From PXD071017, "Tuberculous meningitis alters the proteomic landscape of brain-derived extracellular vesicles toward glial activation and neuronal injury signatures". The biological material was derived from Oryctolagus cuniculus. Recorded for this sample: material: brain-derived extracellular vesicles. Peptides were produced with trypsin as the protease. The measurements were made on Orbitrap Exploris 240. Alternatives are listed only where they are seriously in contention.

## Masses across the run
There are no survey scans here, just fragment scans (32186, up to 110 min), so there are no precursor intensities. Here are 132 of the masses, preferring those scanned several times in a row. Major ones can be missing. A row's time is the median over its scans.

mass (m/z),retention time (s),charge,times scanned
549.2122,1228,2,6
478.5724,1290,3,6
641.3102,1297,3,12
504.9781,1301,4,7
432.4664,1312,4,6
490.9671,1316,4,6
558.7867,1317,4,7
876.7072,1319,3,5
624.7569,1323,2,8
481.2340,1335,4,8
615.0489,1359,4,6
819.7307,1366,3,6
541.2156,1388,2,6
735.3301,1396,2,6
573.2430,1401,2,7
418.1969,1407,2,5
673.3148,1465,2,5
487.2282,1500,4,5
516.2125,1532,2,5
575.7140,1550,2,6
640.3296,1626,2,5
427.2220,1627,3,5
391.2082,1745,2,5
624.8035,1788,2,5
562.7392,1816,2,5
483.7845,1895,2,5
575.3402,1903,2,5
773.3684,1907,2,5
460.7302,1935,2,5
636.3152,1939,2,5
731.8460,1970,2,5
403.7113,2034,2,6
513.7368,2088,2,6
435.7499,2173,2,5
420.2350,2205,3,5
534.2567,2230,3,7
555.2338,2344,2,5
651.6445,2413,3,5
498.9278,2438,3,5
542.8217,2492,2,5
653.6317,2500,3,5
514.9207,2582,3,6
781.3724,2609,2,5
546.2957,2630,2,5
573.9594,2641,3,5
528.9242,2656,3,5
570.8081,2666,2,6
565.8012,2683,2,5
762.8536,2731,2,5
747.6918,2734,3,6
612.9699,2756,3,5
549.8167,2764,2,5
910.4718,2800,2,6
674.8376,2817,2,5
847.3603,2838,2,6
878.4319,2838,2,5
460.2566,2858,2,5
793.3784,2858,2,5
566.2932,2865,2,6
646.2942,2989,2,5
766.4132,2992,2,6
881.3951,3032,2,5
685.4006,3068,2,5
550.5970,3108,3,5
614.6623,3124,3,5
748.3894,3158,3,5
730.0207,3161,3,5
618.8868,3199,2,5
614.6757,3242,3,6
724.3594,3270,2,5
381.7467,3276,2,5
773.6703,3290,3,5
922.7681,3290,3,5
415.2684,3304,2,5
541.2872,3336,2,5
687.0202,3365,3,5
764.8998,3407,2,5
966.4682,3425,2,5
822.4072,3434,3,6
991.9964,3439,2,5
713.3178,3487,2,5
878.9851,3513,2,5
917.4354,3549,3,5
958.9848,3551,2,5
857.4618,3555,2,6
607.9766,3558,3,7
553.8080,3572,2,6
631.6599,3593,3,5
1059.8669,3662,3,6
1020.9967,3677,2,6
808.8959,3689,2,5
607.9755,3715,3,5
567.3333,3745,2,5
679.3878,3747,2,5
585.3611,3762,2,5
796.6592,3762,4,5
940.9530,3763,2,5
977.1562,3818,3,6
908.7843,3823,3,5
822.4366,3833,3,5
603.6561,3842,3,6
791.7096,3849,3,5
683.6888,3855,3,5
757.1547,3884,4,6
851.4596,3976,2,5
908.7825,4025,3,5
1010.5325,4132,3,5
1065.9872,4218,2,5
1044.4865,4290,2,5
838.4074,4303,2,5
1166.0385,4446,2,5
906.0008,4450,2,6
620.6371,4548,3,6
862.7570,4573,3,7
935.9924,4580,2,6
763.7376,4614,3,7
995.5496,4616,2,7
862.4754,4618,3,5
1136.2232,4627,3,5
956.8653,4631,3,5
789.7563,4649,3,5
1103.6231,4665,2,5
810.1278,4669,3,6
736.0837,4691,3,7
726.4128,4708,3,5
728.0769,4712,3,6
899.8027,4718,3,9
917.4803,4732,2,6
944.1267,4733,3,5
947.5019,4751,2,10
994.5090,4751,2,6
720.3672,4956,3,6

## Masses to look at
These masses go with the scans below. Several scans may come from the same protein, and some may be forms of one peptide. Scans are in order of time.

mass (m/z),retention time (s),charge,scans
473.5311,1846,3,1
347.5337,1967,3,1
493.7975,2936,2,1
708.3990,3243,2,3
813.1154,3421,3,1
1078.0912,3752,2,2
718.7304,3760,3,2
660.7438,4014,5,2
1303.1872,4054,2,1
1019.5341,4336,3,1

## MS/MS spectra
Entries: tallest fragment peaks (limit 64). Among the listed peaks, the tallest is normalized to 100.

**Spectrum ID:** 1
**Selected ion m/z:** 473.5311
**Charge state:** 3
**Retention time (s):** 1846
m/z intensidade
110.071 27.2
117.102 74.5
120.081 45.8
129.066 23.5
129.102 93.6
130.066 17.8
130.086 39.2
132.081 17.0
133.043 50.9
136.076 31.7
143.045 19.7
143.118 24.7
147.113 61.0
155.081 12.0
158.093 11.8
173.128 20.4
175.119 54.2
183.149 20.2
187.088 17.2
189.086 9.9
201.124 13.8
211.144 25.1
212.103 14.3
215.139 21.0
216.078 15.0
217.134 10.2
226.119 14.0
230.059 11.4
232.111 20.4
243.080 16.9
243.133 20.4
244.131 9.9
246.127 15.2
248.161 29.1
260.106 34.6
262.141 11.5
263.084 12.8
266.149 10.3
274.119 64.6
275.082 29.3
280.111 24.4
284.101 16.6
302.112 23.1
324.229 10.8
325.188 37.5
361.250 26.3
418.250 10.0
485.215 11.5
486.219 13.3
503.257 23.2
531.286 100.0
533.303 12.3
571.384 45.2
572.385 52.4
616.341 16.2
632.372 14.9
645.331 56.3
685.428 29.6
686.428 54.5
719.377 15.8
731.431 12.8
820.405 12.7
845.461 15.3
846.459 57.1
Fragment matches:
147.113,y(1)+ +K
262.141,y(2)+ +D
820.405,y(7)+
129.102,y(1)-H2O+
130.086,y(1)-NH3+
244.131,y(2)-H2O+
133.043,a(1)+
280.111,a(2)+
120.081,immonium F
Hits: {"C[+57.0215]FC[+57.0215]MTDDKVDK": "favoured"}

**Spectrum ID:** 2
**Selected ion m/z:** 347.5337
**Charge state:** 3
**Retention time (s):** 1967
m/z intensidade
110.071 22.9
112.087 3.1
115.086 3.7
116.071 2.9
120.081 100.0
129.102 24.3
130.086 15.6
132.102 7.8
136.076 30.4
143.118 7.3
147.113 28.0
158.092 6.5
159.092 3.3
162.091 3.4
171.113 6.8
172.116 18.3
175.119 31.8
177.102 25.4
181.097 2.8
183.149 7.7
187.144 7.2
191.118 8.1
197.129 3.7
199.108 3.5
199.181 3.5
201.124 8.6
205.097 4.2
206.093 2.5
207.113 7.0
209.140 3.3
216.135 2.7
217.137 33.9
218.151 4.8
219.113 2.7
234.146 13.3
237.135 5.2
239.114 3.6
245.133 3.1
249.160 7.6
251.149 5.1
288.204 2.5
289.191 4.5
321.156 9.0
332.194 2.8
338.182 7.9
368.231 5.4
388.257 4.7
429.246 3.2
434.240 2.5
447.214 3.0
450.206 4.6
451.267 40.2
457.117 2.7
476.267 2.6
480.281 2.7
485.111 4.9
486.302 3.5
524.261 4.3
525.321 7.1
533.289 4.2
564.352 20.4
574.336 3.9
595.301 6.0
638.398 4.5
Fragment matches:
147.113,y(1)+ +K
218.151,y(2)+ +A
289.191,y(3)+ +A
388.257,y(4)+ +V
525.321,y(5)+ +H
638.398,y(6)+ +L
368.231,y(7)++ +P
205.097,b(2)+ +GF
129.102,y(1)-H2O+
130.086,y(1)-NH3+
201.124,y(2)-NH3+
177.102,a(2)+
110.071,immonium H
120.081,immonium F
Hits: {"GFTPLHVAAK": "secure"}

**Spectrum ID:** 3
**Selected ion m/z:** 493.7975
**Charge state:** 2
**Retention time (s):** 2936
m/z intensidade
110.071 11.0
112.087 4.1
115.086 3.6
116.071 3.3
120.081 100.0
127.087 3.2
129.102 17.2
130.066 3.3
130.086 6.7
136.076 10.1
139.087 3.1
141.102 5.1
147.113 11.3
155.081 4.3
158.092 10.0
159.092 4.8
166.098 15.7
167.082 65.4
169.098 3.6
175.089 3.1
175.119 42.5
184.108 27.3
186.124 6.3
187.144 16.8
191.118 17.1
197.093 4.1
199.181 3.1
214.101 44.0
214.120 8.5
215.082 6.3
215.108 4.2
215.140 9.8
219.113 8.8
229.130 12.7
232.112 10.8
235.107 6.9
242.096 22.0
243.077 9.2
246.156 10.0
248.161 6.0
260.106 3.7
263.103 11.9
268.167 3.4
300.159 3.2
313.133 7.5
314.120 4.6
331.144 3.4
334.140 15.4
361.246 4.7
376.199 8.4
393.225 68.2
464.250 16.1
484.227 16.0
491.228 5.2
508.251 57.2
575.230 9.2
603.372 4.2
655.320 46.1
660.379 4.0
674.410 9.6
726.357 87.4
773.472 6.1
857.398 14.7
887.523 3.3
Fragment matches:
147.113,y(1)+ +K
248.161,y(2)+ +T
361.246,y(3)+ +L
603.372,y(5)+ +EI
674.410,y(6)+ +A
773.472,y(7)+ +V
887.523,y(8)+ +N
214.120,b(2)+ +VN
129.102,y(1)-H2O+
130.086,y(1)-NH3+
197.093,b(2)-NH3+
186.124,a(2)+
Hits: {"VNVAEILTK": "probable"}
Likely also present: QMAFDFAR (2+), giving y(1)+ 175.119, y(2)+ 246.156, b(2)+ 260.106, b(3)+ 331.144, y(3)+ 393.225, y(4)+ 508.251, y(5)+ 655.320, y(6)+ 726.357, y(7)+ 857.398

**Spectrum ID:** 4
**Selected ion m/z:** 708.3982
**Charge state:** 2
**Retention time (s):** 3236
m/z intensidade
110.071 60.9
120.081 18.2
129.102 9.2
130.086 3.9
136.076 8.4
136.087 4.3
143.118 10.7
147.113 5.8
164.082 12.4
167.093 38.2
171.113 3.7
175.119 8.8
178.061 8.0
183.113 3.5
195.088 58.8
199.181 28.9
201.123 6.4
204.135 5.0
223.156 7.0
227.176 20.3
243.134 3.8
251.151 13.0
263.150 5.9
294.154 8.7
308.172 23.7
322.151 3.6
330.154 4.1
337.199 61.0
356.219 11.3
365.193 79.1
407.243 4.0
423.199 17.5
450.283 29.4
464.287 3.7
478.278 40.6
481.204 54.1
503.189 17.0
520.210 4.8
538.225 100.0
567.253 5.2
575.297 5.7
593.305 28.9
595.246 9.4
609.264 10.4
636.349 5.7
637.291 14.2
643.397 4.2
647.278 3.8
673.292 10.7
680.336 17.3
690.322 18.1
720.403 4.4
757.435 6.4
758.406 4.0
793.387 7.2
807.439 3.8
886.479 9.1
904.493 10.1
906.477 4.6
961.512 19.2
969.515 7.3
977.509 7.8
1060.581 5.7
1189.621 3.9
Fragment matches:
147.113,y(1)+ +K
204.135,y(2)+ +G
464.287,y(4)+ +FL
720.403,y(7)+ +GAQ
807.439,y(8)+ +S
904.493,y(9)+ +P
961.512,y(10)+ +G
1060.581,y(11)+ +V
1189.621,y(12)+ +E
227.176,b(2)+ +LI
356.219,b(3)+ +E
129.102,y(1)-H2O+
130.086,y(1)-NH3+
886.479,y(9)-H2O+
199.181,a(2)+
120.081,immonium F
Hits: {"LIEVGPSGAQFLGK": "probable"}

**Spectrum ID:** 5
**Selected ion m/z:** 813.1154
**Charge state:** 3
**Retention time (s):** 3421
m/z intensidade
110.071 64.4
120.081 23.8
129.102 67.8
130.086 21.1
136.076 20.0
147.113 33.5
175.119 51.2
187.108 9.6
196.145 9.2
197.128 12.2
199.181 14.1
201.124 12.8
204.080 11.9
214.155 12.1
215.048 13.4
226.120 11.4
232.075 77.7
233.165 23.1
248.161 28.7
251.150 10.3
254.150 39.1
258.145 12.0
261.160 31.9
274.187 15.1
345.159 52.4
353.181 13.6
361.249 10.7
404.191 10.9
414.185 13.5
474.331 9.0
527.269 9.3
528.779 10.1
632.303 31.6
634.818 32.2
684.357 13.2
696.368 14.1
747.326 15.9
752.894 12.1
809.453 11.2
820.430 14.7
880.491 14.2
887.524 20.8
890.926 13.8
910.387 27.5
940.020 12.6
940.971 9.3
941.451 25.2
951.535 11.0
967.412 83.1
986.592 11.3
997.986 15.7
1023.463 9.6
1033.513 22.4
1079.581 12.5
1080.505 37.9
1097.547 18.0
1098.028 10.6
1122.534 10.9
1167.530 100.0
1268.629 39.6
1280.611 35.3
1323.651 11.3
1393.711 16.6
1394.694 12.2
Compared with scan 3, this peptide measures about 1450.74 Da heavier. Shared peaks include that scan's y(1)+, y(2)+, y(3)+ and y(8)+.
Fragment matches:
147.113,y(1)+ +K
248.161,y(2)+ +T
361.249,y(3)+ +L
474.331,y(4)+ +I
887.524,y(8)+
986.592,y(9)+ +V
940.020,y(17)++
258.145,b(3)+ +SGL
696.368,b(7)+
809.453,b(8)+ +L
880.491,b(9)+ +A
951.535,b(10)+ +A
1079.581,b(11)+ +Q
1323.651,b(13)+ +ED
129.102,y(1)-H2O+
130.086,y(1)-NH3+
110.071,immonium H
Hits: {"SGLTSLHLAAQEDKVNVAEILTK": "secure"}

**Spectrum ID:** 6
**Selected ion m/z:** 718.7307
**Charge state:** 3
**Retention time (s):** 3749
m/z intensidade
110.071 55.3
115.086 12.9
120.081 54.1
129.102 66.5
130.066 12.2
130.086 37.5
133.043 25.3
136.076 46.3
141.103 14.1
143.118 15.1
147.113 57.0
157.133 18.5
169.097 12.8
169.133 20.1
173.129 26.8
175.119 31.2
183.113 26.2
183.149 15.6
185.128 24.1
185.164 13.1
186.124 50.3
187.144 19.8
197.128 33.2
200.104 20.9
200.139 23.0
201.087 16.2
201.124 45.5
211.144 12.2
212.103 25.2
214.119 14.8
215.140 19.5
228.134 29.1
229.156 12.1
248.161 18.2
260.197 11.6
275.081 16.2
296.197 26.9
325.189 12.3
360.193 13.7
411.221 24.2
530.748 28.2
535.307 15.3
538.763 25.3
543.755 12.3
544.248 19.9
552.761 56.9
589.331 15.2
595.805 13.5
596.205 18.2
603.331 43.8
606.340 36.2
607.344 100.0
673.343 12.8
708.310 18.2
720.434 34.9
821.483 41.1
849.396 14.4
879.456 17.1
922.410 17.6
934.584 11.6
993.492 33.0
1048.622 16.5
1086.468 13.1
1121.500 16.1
Fragment matches:
147.113,y(1)+ +K
248.161,y(2)+ +T
411.221,y(3)+ +Y
607.344,y(5)+ +PV
720.434,y(6)+ +L
821.483,y(7)+ +T
934.584,y(8)+ +I
1048.622,y(9)+ +N
535.307,b(5)+
606.340,b(6)+ +A
879.456,b(8)+ +IC[+57.0215]
993.492,b(9)+ +N
129.102,y(1)-H2O+
130.086,y(1)-NH3+
589.331,y(5)-H2O+
143.118,a(2)+
360.193,internal PVY
110.071,immonium H
133.043,immonium C(cam)
136.076,immonium Y
Hits: {"GLVHQAIC[+57.0215]NLNITLPVYTK": "secure"}

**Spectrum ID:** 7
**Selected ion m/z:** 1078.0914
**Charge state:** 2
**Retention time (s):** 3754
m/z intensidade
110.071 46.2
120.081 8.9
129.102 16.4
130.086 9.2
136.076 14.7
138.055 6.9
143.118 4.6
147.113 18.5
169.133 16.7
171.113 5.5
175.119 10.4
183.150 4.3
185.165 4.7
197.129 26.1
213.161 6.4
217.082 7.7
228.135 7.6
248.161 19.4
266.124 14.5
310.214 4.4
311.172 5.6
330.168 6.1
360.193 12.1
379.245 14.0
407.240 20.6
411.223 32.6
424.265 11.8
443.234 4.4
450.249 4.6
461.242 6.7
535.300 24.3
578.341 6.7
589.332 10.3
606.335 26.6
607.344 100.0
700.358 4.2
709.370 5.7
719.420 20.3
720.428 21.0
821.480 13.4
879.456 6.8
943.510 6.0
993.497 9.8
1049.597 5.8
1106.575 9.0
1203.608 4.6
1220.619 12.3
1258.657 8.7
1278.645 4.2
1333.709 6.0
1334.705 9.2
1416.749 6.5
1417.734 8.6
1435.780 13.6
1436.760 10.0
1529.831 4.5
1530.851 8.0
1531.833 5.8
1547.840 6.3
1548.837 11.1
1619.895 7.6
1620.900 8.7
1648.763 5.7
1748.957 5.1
Fragment matches:
147.113,y(1)+ +K
248.161,y(2)+ +T
411.223,y(3)+ +Y
607.344,y(5)+ +PV
720.428,y(6)+ +L
821.480,y(7)+ +T
1435.780,y(12)+
1548.837,y(13)+ +I
1619.895,y(14)+ +A
171.113,b(2)+ +GL
407.240,b(4)+ +VH
535.300,b(5)+ +Q
606.335,b(6)+ +A
719.420,b(7)+ +I
879.456,b(8)+ +C[+57.0215]
993.497,b(9)+ +N
1106.575,b(10)+ +L
1220.619,b(11)+ +N
1333.709,b(12)+ +I
1547.840,b(14)+ +TL
129.102,y(1)-H2O+
130.086,y(1)-NH3+
589.332,y(5)-H2O+
1530.851,y(13)-H2O+
1531.833,y(13)-NH3+
1203.608,b(11)-NH3+
1416.749,b(13)-H2O+
1417.734,b(13)-NH3+
709.370,b(13)-NH3++
1529.831,b(14)-H2O+
143.118,a(2)+
379.245,a(4)+
578.341,a(6)+
169.133,internal PV-CO
185.165,internal LV-CO
197.129,internal PV
213.161,internal LV
228.135,internal NL
266.124,internal HQ
310.214,internal LPV
360.193,internal PVY
450.249,internal HQAI
461.242,internal PVYT
110.071,immonium H
136.076,immonium Y
1334.705,b(12)+ isotope
1620.900,y(14)+ isotope
Hits: {"GLVHQAIC[+57.0215]NLNITLPVYTK picked at isotope +1": "secure"}

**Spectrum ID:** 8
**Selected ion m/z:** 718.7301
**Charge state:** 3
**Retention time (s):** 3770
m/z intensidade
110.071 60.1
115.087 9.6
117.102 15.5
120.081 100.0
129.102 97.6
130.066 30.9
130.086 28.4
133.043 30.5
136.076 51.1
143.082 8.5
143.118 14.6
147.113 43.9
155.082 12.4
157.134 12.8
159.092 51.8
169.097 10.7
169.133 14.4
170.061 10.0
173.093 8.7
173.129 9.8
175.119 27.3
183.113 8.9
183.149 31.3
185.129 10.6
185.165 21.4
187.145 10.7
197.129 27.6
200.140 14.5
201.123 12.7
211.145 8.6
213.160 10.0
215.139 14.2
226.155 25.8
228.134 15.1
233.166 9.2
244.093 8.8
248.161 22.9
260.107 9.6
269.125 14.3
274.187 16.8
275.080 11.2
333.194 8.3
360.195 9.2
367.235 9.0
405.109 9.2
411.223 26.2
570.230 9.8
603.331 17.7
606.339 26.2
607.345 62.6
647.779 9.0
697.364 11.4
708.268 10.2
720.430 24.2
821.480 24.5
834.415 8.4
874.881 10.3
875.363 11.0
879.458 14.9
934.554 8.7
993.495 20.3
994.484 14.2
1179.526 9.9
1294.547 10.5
Same precursor as scan 6 and at about the same time. Shared peaks include that scan's b(8)+, b(9)+, y(1)+, y(2)+, y(3)+, y(5)+, y(6)+ and y(7)+.
Fragment matches:
147.113,y(1)+ +K
248.161,y(2)+ +T
411.223,y(3)+ +Y
607.345,y(5)+ +PV
720.430,y(6)+ +L
821.480,y(7)+ +T
934.554,y(8)+ +I
606.339,b(6)+
879.458,b(8)+ +IC[+57.0215]
993.495,b(9)+ +N
129.102,y(1)-H2O+
130.086,y(1)-NH3+
143.118,a(2)+
360.195,internal PVY
110.071,immonium H
133.043,immonium C(cam)
136.076,immonium Y
Hits: {"GLVHQAIC[+57.0215]NLNITLPVYTK": "secure"}

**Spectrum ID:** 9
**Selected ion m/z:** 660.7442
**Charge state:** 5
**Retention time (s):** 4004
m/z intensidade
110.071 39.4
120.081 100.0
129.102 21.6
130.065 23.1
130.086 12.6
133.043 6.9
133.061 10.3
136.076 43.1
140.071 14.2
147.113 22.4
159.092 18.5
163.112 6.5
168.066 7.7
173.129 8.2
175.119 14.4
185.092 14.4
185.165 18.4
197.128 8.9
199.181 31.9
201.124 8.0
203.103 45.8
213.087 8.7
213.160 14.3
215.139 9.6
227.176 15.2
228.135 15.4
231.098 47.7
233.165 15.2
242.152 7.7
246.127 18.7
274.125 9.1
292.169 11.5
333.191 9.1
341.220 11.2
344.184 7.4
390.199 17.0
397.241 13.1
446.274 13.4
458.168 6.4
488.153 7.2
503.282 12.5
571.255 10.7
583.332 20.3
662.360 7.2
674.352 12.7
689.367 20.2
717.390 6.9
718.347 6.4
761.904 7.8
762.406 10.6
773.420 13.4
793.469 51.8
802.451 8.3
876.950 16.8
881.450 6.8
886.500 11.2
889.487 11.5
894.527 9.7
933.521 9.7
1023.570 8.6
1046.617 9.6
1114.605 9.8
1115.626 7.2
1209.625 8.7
Fragment matches:
175.119,y(1)+ +R
333.191,y(3)+ +SA
446.274,y(4)+ +I
583.332,y(5)+ +H
292.169,y(5)++
793.469,y(7)+ +PL
397.241,y(7)++
894.527,y(8)+ +T
1114.605,y(10)+ +GY
231.098,b(2)+ +TE
344.184,b(3)+ +I
213.087,b(2)-H2O+
203.103,a(2)+
341.220,internal IVQ
110.071,immonium H
136.076,immonium Y
Hits: {"TEIVQLLLQHMAHPDAATTN[+0.9840]GYTPLHISAR": "uncertain", "TEIVQLLLQHMAHPDAATTNGYTPLHISAR picked at isotope +1": "outside chance"}

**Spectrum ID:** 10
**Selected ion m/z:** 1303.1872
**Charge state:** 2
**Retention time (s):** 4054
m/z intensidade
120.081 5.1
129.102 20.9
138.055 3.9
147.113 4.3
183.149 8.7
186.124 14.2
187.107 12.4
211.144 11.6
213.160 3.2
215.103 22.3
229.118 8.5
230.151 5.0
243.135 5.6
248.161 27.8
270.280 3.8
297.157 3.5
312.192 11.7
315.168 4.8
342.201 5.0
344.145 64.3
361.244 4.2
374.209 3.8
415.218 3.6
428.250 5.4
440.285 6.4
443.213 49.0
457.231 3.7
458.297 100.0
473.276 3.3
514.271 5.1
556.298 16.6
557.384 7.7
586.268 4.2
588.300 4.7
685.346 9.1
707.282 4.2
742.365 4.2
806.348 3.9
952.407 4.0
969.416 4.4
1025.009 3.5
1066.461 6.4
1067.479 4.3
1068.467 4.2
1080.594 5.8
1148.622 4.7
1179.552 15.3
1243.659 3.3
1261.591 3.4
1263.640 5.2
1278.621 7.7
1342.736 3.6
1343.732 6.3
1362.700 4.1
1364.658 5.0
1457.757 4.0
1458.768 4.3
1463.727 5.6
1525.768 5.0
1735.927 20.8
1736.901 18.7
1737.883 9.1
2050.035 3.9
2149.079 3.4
Fragment matches:
147.113,y(1)+ +K
248.161,y(2)+ +T
361.244,y(3)+ +L
458.297,y(4)+ +P
1148.622,y(10)+
1263.640,y(11)+ +D
1362.700,y(12)+ +V
1525.768,y(13)+ +Y
1735.927,y(15)+ +PI
215.103,b(2)+ +DV
344.145,b(3)+ +E
443.213,b(4)+ +V
556.298,b(5)+ +L
685.346,b(6)+ +E
742.365,b(7)+ +G
1080.594,b(10)+ +KPI
1243.659,b(11)+ +Y
1342.736,b(12)+ +V
1457.757,b(13)+ +D
1025.009,b(18)++
129.102,y(1)-H2O+
230.151,y(2)-H2O+
440.285,y(4)-H2O+
187.107,a(2)+
415.218,a(4)+
183.149,internal PI-CO
186.124,internal GK
211.144,internal PI
213.160,internal VL
229.118,internal VE
243.135,internal LE
297.157,internal EGK-H2O
312.192,internal PLT
315.168,internal EGK
342.201,internal EVL
374.209,internal PIY
428.250,internal LEGK
473.276,internal PIYV
588.300,internal PIYVD
120.081,immonium F
1458.768,b(13)+ isotope
Hits: {"DVEVLEGKPIYVDC[+57.0215]FGNLVPLTK": "secure"}

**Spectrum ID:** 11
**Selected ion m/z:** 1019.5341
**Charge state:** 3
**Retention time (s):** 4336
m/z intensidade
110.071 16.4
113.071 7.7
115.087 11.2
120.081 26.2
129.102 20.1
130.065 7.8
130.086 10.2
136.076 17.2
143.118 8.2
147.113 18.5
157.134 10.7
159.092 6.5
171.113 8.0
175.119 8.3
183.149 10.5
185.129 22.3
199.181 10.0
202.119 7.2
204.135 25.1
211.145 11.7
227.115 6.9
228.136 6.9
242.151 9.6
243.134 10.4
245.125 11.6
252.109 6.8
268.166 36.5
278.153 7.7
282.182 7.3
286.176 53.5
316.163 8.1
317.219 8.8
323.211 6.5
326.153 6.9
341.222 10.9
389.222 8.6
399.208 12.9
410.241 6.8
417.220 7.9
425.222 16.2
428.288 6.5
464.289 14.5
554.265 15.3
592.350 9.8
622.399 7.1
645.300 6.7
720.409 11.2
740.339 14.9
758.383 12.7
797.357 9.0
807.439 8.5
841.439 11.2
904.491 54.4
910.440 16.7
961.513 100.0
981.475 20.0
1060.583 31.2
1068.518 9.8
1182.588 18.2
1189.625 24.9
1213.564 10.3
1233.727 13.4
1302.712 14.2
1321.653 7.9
Fragment matches:
147.113,y(1)+ +K
204.135,y(2)+ +G
317.219,y(3)+ +L
464.289,y(4)+ +F
592.350,y(5)+ +Q
720.409,y(7)+ +GA
807.439,y(8)+ +S
904.491,y(9)+ +P
961.513,y(10)+ +G
1060.583,y(11)+ +V
1189.625,y(12)+ +E
1302.712,y(13)+ +I
185.129,b(2)+ +LA
286.176,b(3)+ +T
417.220,b(4)+ +M
841.439,b(8)+
1213.564,b(12)+
129.102,y(1)-H2O+
130.086,y(1)-NH3+
268.166,b(3)-H2O+
399.208,b(4)-H2O+
157.134,a(2)+
389.222,a(4)+
143.118,internal GL-CO
171.113,internal GL
242.151,internal GLA
243.134,internal IE
326.153,internal MPP
425.222,internal PPMV
554.265,internal PPMVE
120.081,immonium F
Hits: {"LATMPPMVEGEGLASRLIEVGPSGAQFLGK picked at isotope +1": "secure"}

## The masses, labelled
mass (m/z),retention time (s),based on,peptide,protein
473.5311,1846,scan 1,C[+57.0215]FC[+57.0215]MTDDKVDK (uncertain),"ANK2, if the peptide is right"
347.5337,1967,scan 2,GFTPLHVAAK,ANK2
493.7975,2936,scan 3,VNVAEILTK,ANK2
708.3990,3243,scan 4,LIEVGPSGAQFLGK,a variant or close relative of ANK2
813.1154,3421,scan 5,SGLTSLHLAAQEDKVNVAEILTK,ANK2
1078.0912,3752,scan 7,GLVHQAIC[+57.0215]NLNITLPVYTK picked at isotope +1,ANK2
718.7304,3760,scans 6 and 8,GLVHQAIC[+57.0215]NLNITLPVYTK,ANK2
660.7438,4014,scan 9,TEIVQLLLQHMAHPDAATTN[+0.9840]GYTPLHISAR (only a guess),"ANK2, if the peptide is right"
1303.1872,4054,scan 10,DVEVLEGKPIYVDC[+57.0215]FGNLVPLTK,ANK2
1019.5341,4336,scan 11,LATMPPMVEGEGLASRLIEVGPSGAQFLGK picked at isotope +1,a variant or close relative of ANK2

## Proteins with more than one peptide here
- Scans 2, 3, 4, 5, 6, 7, 8, 10 and 11: 7 peptides of Ankyrin 2 (ANK2, A0A5F9CNS6) or of its close relatives. Scans 1 and 9 may belong here too.